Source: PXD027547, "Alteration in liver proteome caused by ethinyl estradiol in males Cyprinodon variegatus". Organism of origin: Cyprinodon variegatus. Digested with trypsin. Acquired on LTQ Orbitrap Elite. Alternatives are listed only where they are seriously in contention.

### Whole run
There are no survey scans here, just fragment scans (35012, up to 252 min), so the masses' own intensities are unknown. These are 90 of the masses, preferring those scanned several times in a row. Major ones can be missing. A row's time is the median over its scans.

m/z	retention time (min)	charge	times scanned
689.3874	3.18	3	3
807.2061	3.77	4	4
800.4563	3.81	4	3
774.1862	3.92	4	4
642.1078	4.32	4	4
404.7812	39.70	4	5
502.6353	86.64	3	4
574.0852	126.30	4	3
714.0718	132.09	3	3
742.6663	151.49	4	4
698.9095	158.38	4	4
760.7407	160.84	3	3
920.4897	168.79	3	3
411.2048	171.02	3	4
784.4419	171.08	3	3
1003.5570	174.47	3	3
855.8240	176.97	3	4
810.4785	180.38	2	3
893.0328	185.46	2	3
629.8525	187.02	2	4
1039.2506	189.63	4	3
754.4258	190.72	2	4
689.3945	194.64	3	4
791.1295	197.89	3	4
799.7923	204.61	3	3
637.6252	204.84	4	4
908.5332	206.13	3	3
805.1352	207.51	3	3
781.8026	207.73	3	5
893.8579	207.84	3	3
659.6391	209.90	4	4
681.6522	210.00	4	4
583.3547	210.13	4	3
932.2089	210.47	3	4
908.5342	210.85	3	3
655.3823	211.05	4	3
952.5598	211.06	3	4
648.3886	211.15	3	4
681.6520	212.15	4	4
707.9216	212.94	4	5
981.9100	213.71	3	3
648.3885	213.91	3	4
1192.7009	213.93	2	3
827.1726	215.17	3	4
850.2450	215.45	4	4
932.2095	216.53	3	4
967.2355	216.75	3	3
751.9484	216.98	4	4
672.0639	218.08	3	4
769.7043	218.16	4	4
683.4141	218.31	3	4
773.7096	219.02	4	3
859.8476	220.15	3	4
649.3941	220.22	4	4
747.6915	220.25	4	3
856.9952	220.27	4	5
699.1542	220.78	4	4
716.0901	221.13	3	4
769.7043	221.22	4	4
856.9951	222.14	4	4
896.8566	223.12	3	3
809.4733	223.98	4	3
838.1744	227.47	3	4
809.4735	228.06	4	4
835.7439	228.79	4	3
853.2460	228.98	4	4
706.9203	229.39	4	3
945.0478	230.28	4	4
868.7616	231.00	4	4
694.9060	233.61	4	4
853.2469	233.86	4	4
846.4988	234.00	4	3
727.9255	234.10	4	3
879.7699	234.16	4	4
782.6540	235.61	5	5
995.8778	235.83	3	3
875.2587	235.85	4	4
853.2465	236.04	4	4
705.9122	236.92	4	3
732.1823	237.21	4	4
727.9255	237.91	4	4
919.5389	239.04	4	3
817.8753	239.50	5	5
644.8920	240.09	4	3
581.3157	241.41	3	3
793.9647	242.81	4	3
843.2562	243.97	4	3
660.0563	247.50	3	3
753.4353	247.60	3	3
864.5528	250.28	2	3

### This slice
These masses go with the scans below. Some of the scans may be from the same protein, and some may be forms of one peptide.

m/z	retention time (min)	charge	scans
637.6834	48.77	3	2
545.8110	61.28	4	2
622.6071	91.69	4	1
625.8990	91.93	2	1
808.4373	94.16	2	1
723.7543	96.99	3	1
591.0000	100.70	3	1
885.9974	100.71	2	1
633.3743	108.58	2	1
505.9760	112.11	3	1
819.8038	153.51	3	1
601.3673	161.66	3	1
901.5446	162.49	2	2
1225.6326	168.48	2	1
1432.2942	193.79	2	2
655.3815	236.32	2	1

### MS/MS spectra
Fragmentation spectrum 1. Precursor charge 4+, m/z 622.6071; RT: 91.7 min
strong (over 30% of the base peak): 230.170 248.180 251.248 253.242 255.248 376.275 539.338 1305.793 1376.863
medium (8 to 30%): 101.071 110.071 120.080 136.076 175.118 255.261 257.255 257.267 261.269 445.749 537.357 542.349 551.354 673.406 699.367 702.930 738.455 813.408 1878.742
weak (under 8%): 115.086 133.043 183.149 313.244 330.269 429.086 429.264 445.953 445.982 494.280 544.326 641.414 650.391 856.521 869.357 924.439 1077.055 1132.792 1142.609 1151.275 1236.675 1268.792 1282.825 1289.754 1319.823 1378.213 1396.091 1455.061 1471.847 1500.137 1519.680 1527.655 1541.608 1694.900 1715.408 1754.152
Fragment annotation: 376.275 = y1 | 539.338 = y2 | 699.367 = y3 | 813.408 = y4 | 673.406 = b4 | 551.354 = b6^2 | 1305.793 = b8 | 702.930 = b9^2 | 738.455 = b10^2 | 924.439 = y5-NH3 | 542.349 = b6-H2O^2 | 544.326 = int. DAK(+229.16) | 101.071 = imm. Q | 120.080 = imm. F | 133.043 = imm. C(cam) | 136.076 = imm. Y | 230.170 = whole tag
Peptide call: SK(+229.16)LDAK(+229.16)FGVAAQNC(+57.02)YK(+229.16)
How sure: confident
Alternatives: n/a
Source protein: Triosephosphate isomerase (A0A3Q2DJX4)

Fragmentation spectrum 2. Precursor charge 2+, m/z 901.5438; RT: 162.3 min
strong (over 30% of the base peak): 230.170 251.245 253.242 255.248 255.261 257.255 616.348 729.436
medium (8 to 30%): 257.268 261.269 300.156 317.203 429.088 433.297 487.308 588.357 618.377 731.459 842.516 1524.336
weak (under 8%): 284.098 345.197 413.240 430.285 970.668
Fragment annotation: 433.297 = y2 | 618.377 = y4 | 731.459 = y5 | 317.203 = b1 | 430.285 = b2 | 487.308 = b3 | 616.348 = b4 | 729.436 = b5 | 842.516 = b6 | 588.357 = a4 | 300.156 = int. LGE | 413.240 = int. LGEL | 230.170 = whole tag
Peptide call: (+229.16)-SLGELIQTLNAGK(+229.16)
How sure: confident
Alternatives: n/a
Source protein: Triosephosphate isomerase (A0A3Q2DJX4)

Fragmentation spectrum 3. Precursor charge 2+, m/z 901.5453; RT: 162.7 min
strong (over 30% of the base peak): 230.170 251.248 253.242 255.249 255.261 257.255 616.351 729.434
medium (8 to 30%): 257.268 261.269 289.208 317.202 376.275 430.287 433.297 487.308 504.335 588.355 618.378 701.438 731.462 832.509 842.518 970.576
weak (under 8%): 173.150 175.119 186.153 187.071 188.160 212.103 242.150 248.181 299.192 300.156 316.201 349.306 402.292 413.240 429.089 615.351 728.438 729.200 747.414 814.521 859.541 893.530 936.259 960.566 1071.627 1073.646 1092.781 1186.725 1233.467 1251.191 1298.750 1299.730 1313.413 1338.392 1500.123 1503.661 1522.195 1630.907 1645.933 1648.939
Same precursor as scan 2 and at about the same time. Recurring here: that scan's b2, b3, b4, b5, b6, y2, y4 and y5.
Fragment annotation: 376.275 = y1 | 433.297 = y2 | 504.335 = y3 | 618.378 = y4 | 731.462 = y5 | 832.509 = y6 | 960.566 = y7 | 1073.646 = y8 | 1186.725 = y9 | 317.202 = b1 | 430.287 = b2 | 487.308 = b3 | 616.351 = b4 | 729.434 = b5 | 842.518 = b6 | 970.576 = b7 | 1071.627 = b8 | 1298.750 = b10 | 289.208 = a1 | 402.292 = a2 | 588.355 = a4 | 701.438 = a5 | 814.521 = a6 | 300.156 = int. LGE | 413.240 = int. LGEL | 230.170 = whole tag
Peptide call: (+229.16)-SLGELIQTLNAGK(+229.16)
How sure: confident
Alternatives: n/a
Source protein: Triosephosphate isomerase (A0A3Q2DJX4)

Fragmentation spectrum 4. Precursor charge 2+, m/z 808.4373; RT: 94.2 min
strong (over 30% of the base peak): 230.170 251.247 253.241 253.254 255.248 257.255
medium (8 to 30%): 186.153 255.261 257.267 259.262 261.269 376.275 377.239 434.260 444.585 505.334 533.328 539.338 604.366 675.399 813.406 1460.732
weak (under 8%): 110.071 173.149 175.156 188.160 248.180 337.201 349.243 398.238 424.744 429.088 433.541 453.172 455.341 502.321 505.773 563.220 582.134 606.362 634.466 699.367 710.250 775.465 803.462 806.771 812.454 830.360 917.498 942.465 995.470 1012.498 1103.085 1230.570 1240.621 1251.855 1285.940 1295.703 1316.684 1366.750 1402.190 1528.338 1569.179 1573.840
Relative to scan 1, this peptide measures about 871.54 Da lighter. The peaks in common include that scan's y1, y2, y3 and y4. Moved by the same mass: scan 1's b8 to 434.260 (b2 here).
Fragment annotation: 376.275 = y1 | 539.338 = y2 | 699.367 = y3 | 813.406 = y4 | 1012.498 = y6 | 377.239 = b1 | 434.260 = b2 | 533.328 = b3 | 604.366 = b4 | 675.399 = b5 | 803.462 = b6 | 917.498 = b7 | 995.470 = y6-NH3 | 349.243 = a1 | 505.334 = a3 | 775.465 = a6 | 230.170 = whole tag
Peptide call: (+229.16)-FGVAAQNC(+57.02)YK(+229.16)
How sure: confident
Alternatives: n/a
Source protein: Triosephosphate isomerase (A0A3Q2DJX4)

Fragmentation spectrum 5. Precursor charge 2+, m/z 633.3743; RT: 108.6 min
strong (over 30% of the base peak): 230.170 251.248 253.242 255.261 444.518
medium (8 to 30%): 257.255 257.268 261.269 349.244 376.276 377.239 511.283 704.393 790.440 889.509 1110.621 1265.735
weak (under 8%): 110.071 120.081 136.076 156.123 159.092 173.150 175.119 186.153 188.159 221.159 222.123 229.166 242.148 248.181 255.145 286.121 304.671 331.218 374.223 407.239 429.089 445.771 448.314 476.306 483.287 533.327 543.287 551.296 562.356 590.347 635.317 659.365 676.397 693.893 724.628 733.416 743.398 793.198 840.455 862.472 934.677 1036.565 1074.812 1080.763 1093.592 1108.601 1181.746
Fragment annotation: 376.276 = y1 | 562.356 = y2 | 676.397 = y3 | 733.416 = y4 | 790.440 = y5 | 889.509 = y6 | 377.239 = b1 | 476.306 = b2 | 533.327 = b3 | 590.347 = b4 | 704.393 = b5 | 659.365 = y3-NH3 | 349.244 = a1 | 448.314 = a2 | 1265.735 = prec | 120.081 = imm. F | 159.092 = imm. W | 230.170 = whole tag
Peptide call: (+229.16)-FVGGNWK(+229.16)
How sure: confident
Alternatives: n/a
Source protein: Triosephosphate isomerase (A0A3Q2DJX4)

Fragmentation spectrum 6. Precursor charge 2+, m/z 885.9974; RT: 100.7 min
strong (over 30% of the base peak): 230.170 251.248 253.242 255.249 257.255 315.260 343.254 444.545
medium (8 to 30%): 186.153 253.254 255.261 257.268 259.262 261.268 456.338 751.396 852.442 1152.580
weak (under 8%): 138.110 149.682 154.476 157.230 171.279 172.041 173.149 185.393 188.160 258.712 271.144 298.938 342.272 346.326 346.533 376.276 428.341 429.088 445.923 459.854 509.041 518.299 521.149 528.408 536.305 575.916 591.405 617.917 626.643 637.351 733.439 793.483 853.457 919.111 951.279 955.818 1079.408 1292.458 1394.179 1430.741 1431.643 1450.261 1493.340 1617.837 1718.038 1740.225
Fragment annotation: 376.276 = y1 | 536.305 = y2 | 637.351 = y3 | 751.396 = y5 | 852.442 = y6 | 1152.580 = y10 | 343.254 = b1 | 456.338 = b2 | 733.439 = b5 | 315.260 = a1 | 428.341 = a2 | 591.405 = a3 | 230.170 = whole tag
Peptide call: (+229.16)-IIYGGSVTGGTC(+57.02)K(+229.16)
How sure: confident
Alternatives: n/a
Source protein: Triosephosphate isomerase (A0A3Q2DJX4)

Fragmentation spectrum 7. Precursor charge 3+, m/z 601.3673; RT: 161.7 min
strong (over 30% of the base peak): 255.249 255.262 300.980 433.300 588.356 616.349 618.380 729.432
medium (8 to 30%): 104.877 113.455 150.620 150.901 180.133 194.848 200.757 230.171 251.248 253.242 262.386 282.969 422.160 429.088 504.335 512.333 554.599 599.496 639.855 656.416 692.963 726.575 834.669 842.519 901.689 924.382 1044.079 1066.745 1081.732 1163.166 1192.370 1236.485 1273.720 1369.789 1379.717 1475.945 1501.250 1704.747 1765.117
The same neutral mass as scan 3, in a different charge state. Recurring here: scan 3's b4, b5, b6, y2, y3 and y4.
Fragment annotation: 433.300 = y2 | 504.335 = y3 | 618.380 = y4 | 616.349 = b4 | 729.432 = b5 | 842.519 = b6 | 1369.789 = b11 | 588.356 = a4 | 230.171 = whole tag
Peptide call: (+229.16)-SLGELIQTLNAGK(+229.16)
How sure: confident
Alternatives: n/a
Source protein: Triosephosphate isomerase (A0A3Q2DJX4)

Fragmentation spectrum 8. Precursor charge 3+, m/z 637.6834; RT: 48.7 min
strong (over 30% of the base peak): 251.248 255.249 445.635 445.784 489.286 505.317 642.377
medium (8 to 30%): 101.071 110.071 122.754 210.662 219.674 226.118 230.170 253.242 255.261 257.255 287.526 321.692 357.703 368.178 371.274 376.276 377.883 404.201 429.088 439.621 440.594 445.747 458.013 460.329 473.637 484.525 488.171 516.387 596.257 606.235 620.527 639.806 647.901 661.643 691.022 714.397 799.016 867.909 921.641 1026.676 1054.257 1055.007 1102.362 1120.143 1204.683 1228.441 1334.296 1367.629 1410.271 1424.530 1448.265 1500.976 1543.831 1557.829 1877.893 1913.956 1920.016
Fragment annotation: 376.276 = y1 | 505.317 = y2 | 642.377 = y3 | 321.692 = y3^2 | 489.286 = b3 | 714.397 = b5 | 101.071 = imm. Q | 110.071 = imm. H | 230.170 = whole tag
Peptide call: (+229.16)-TASPQQAQEVHEK(+229.16)
How sure: fairly confident
Alternatives: n/a
Source protein: Triosephosphate isomerase (A0A3Q2DJX4)

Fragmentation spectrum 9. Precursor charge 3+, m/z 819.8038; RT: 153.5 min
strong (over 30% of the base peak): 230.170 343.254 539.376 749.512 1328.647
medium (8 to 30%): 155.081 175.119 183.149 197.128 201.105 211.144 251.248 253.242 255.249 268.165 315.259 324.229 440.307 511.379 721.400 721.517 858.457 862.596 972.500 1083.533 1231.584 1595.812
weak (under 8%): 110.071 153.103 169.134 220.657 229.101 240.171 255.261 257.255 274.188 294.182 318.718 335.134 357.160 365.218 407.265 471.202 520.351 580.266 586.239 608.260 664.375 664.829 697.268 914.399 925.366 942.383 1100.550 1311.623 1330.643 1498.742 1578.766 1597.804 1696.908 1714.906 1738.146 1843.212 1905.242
Fragment annotation: 175.119 = y1 | 274.188 = y2 | 664.375 = y5 | 721.400 = y6 | 858.457 = y7 | 972.500 = y8 | 1100.550 = y9 | 1328.647 = y11 | 664.829 = y11^2 | 1595.812 = y14 | 343.254 = b1 | 440.307 = b2 | 539.376 = b3 | 749.512 = b5 | 862.596 = b6 | 1083.533 = y9-NH3 | 1311.623 = y11-NH3 | 315.259 = a1 | 511.379 = a3 | 721.517 = a5 | 155.081 = int. PG | 169.134 = int. PV-CO | 183.149 = int. PI-CO | 197.128 = int. PV | 201.105 = int. PM-CO | 211.144 = int. PI | 229.101 = int. PM | 268.165 = int. LPG | 294.182 = int. PVP | 324.229 = int. PIL | 335.134 = int. GNY | 357.160 = int. PMQ | 365.218 = int. PGLP | 407.265 = int. PVPI | 471.202 = int. PMQN | 520.351 = int. PVPIL | 608.260 = int. PMQNH | 110.071 = imm. H | 230.170 = whole tag
Peptide call: (+229.16)-IPVPILPGLPMQNHGNYIVR
How sure: confident
Alternatives: n/a
Source protein: Electron transfer flavoprotein-ubiquinone oxidoreductase (A0A3Q2DRP8)

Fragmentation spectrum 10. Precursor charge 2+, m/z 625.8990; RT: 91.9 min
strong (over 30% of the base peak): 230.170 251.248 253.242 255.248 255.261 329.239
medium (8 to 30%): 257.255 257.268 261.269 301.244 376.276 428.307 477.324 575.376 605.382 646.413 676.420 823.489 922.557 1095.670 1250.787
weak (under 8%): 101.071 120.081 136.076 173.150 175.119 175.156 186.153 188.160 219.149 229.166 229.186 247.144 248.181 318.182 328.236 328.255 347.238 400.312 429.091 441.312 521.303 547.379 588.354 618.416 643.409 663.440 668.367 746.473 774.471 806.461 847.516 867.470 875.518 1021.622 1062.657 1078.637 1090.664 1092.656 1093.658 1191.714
Fragment annotation: 376.276 = y1 | 477.324 = y2 | 605.382 = y3 | 676.420 = y4 | 823.489 = y5 | 922.557 = y6 | 329.239 = b1 | 428.307 = b2 | 575.376 = b3 | 646.413 = b4 | 774.471 = b5 | 875.518 = b6 | 588.354 = y3-NH3 | 806.461 = y5-NH3 | 301.244 = a1 | 400.312 = a2 | 547.379 = a3 | 618.416 = a4 | 746.473 = a5 | 1250.787 = prec | 318.182 = int. VFA | 101.071 = imm. Q | 120.081 = imm. F | 230.170 = whole tag
Peptide call: (+229.16)-VVFAQTK(+229.16)
How sure: confident
Alternatives: n/a
Source protein: Triosephosphate isomerase (A0A3Q2DJX4)

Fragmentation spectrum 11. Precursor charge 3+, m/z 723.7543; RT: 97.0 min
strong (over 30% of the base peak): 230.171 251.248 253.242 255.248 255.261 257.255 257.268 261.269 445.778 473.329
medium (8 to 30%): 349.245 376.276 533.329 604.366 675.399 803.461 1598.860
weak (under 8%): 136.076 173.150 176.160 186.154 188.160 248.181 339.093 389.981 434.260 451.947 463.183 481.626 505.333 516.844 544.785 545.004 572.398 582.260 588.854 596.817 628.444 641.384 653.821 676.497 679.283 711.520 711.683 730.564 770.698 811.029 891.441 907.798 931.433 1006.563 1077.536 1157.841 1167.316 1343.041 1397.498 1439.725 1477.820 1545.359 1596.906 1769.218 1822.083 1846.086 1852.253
Against scan 4, the neutral mass is about 553.38 Da heavier. The peaks in common include scan 4's b2, b3, b4, b5, b6 and y1.
Fragment annotation: 376.276 = y1 | 473.329 = y2 | 572.398 = y3 | 434.260 = b2 | 533.329 = b3 | 604.366 = b4 | 675.399 = b5 | 803.461 = b6 | 1077.536 = b8 | 1477.820 = y8-NH3 | 349.245 = a1 | 505.333 = a3 | 136.076 = imm. Y | 230.171 = whole tag
Peptide call: (+229.16)-FGVAAQNC(+57.02)YK(+229.16)VPK(+229.16)
How sure: confident
Alternatives: n/a
Source protein: Triosephosphate isomerase (A0A3Q2DJX4)

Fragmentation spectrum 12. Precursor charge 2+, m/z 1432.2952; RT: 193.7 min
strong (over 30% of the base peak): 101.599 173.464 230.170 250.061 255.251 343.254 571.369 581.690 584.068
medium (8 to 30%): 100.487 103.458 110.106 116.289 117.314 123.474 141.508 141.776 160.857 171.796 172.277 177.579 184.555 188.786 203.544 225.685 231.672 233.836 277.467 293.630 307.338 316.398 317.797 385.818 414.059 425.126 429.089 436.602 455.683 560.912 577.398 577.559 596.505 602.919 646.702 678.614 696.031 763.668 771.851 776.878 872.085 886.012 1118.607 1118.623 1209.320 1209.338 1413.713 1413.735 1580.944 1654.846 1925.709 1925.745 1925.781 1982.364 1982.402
Fragment annotation: -
Peptide call: unassigned

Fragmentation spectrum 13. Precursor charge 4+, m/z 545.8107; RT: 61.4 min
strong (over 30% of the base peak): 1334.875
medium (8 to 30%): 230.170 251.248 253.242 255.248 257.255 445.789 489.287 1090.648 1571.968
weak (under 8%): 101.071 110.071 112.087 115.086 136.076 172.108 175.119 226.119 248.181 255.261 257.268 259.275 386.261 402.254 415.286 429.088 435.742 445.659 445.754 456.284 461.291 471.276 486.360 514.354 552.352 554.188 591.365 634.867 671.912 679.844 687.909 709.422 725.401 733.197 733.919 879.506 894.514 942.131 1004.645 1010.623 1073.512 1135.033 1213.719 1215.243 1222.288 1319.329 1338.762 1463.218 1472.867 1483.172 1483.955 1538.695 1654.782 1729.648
Fragment annotation: 175.119 = y1 | 456.284 = y5^2 | 1010.623 = y6 | 1338.762 = y9 | 733.919 = y10^2 | 402.254 = b2 | 489.287 = b3 | 725.401 = y10-NH3^2 | 471.276 = b3-H2O | 461.291 = a3 | 101.071 = imm. Q | 110.071 = imm. H | 112.087 = imm. R-NH3 | 230.170 = whole tag
Peptide call: (+229.16)-TASPQQAQEVHEK(+229.16)LR
How sure: confident
Alternatives: n/a
Source protein: Triosephosphate isomerase (A0A3Q2DJX4)

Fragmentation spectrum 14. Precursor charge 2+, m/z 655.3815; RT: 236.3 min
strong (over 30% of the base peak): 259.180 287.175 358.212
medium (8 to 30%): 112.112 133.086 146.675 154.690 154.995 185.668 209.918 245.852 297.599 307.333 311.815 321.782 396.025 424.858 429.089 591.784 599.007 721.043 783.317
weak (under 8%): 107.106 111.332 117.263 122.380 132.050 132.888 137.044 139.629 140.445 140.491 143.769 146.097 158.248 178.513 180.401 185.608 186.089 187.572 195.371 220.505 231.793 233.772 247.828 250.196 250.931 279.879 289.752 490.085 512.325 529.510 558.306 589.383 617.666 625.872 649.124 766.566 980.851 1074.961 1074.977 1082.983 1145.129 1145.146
Fragment annotation: -
Peptide call: no peptide assigned

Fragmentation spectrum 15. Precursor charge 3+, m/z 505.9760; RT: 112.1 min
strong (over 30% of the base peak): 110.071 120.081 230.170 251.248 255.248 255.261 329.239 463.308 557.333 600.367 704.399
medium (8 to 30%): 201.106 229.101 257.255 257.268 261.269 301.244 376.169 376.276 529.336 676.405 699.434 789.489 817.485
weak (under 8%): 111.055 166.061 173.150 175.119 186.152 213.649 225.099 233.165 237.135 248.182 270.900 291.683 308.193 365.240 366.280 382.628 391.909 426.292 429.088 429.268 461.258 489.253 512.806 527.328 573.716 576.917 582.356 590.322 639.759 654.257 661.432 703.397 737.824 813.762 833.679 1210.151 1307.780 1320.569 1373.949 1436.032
Fragment annotation: 376.276 = y1 | 463.308 = y2 | 600.367 = y3 | 699.434 = y4 | 329.239 = b1 | 426.292 = b2 | 557.333 = b3 | 704.399 = b4 | 817.485 = b5 | 582.356 = y3-H2O | 291.683 = y3-H2O^2 | 301.244 = a1 | 529.336 = a3 | 676.405 = a4 | 789.489 = a5 | 201.106 = int. PM-CO | 225.099 = int. HS | 229.101 = int. PM | 237.135 = int. VH | 376.169 = int. PMF | 489.253 = int. PMFL | 110.071 = imm. H | 120.081 = imm. F | 230.170 = whole tag
Peptide call: (+229.16)-VPMFLVHSK(+229.16)
How sure: confident
Alternatives: n/a
Source protein: Prolyl endopeptidase (A0A3Q2EA85)

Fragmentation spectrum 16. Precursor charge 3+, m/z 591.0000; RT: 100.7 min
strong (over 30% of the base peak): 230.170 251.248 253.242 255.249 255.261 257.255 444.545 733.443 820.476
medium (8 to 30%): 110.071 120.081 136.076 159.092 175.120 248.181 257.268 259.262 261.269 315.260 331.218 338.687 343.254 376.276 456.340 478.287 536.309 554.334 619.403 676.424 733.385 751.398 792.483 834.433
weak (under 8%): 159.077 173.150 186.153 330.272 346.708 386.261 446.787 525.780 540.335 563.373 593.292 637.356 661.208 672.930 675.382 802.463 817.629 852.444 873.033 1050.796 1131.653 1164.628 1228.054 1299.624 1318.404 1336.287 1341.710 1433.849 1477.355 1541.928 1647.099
Same neutral mass as scan 6, at another charge and at about the same time. Shared peaks include scan 6's b1, b2, b5, y1, y2, y3, y5 and y6.
Fragment annotation: 376.276 = y1 | 536.309 = y2 | 637.356 = y3 | 751.398 = y5 | 852.444 = y6 | 343.254 = b1 | 456.340 = b2 | 619.403 = b3 | 676.424 = b4 | 733.443 = b5 | 820.476 = b6 | 338.687 = y4-H2O^2 | 733.385 = y5-H2O | 834.433 = y6-H2O | 802.463 = b6-H2O | 315.260 = a1 | 792.483 = a6 | 136.076 = imm. Y | 230.170 = whole tag
Peptide call: (+229.16)-IIYGGSVTGGTC(+57.02)K(+229.16)
How sure: confident
Alternatives: n/a
Source protein: Triosephosphate isomerase (A0A3Q2DJX4)

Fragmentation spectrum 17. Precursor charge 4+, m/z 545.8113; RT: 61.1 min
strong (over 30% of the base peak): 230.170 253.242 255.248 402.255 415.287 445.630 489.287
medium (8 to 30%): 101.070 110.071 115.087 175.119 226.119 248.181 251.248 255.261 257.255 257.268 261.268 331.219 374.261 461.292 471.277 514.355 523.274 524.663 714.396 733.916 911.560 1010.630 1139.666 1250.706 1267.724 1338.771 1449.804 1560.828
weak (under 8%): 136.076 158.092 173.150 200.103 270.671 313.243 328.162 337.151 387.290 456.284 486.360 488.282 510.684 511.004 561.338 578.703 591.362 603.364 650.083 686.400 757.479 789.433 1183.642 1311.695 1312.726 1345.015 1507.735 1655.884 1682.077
The same precursor as scan 13 and at about the same time. The peaks in common include scan 13's b2, b3, y1, y5^2, y6, y9 and y10^2.
Fragment annotation: 175.119 = y1 | 911.560 = y5 | 456.284 = y5^2 | 1010.630 = y6 | 1139.666 = y7 | 1267.724 = y8 | 1338.771 = y9 | 733.916 = y10^2 | 331.219 = b1 | 402.255 = b2 | 489.287 = b3 | 714.396 = b5 | 158.092 = y1-NH3 | 757.479 = y4-NH3 | 561.338 = y7-H2O^2 | 1250.706 = y8-NH3 | 1449.804 = y10-NH3 | 789.433 = y11-NH3^2 | 471.277 = b3-H2O | 374.261 = a2 | 461.292 = a3 | 686.400 = a5 | 328.162 = int. QQA | 101.070 = imm. Q | 110.071 = imm. H | 230.170 = whole tag
Peptide call: (+229.16)-TASPQQAQEVHEK(+229.16)LR
How sure: confident
Alternatives: n/a
Source protein: Triosephosphate isomerase (A0A3Q2DJX4)

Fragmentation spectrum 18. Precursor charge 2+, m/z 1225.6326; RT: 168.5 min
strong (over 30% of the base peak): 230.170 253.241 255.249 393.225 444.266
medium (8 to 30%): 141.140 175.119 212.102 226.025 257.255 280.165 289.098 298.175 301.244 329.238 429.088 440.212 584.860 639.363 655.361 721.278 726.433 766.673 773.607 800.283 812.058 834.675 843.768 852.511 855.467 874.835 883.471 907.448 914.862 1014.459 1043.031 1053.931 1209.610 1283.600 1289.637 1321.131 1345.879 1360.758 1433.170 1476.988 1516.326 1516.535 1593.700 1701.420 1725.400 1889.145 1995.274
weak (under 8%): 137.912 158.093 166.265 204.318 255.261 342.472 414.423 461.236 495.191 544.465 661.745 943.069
Fragment annotation: 175.119 = y1 | 393.225 = y3 | 329.238 = b1 | 444.266 = b2 | 655.361 = b4 | 883.471 = b6 | 158.093 = y1-NH3 | 301.244 = a1 | 280.165 = int. PSI-H2O | 289.098 = int. C(+57.02)GA | 298.175 = int. PSI | 440.212 = int. PNVE | 461.236 = int. PSIY | 230.170 = whole tag
Peptide call: (+229.16)-VDPNVEVVC(+57.02)GAPSIYLDFAR
How sure: fairly confident
Alternatives: n/a
Source protein: Triosephosphate isomerase (A0A3Q2DJX4)

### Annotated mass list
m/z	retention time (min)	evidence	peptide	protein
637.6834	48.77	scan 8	(+229.16)-TASPQQAQEVHEK(+229.16)	Triosephosphate isomerase (A0A3Q2DJX4)
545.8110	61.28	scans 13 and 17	(+229.16)-TASPQQAQEVHEK(+229.16)LR	Triosephosphate isomerase (A0A3Q2DJX4)
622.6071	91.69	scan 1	SK(+229.16)LDAK(+229.16)FGVAAQNC(+57.02)YK(+229.16)	Triosephosphate isomerase (A0A3Q2DJX4)
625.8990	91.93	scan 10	(+229.16)-VVFAQTK(+229.16)	Triosephosphate isomerase (A0A3Q2DJX4)
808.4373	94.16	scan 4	(+229.16)-FGVAAQNC(+57.02)YK(+229.16)	Triosephosphate isomerase (A0A3Q2DJX4)
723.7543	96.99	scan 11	(+229.16)-FGVAAQNC(+57.02)YK(+229.16)VPK(+229.16)	Triosephosphate isomerase (A0A3Q2DJX4)
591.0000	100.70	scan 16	(+229.16)-IIYGGSVTGGTC(+57.02)K(+229.16)	Triosephosphate isomerase (A0A3Q2DJX4)
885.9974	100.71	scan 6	(+229.16)-IIYGGSVTGGTC(+57.02)K(+229.16)	Triosephosphate isomerase (A0A3Q2DJX4)
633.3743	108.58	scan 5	(+229.16)-FVGGNWK(+229.16)	Triosephosphate isomerase (A0A3Q2DJX4)
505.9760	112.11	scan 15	(+229.16)-VPMFLVHSK(+229.16)	Prolyl endopeptidase (A0A3Q2EA85)
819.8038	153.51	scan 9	(+229.16)-IPVPILPGLPMQNHGNYIVR	Electron transfer flavoprotein-ubiquinone oxidoreductase (A0A3Q2DRP8)
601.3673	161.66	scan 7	(+229.16)-SLGELIQTLNAGK(+229.16)	Triosephosphate isomerase (A0A3Q2DJX4)
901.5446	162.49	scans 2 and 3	(+229.16)-SLGELIQTLNAGK(+229.16)	Triosephosphate isomerase (A0A3Q2DJX4)
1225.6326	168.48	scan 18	(+229.16)-VDPNVEVVC(+57.02)GAPSIYLDFAR	Triosephosphate isomerase (A0A3Q2DJX4)
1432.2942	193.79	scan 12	no label	-
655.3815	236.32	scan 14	no label	-

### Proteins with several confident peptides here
- Scans 1, 2, 3, 4, 5, 6, 7, 8, 10, 11, 13, 16, 17 and 18: 10 peptides of Triosephosphate isomerase (A0A3Q2DJX4). These scans cover residues 6-12, 19-70, 141-147, 174-188 and 205-217 of its 247 residues.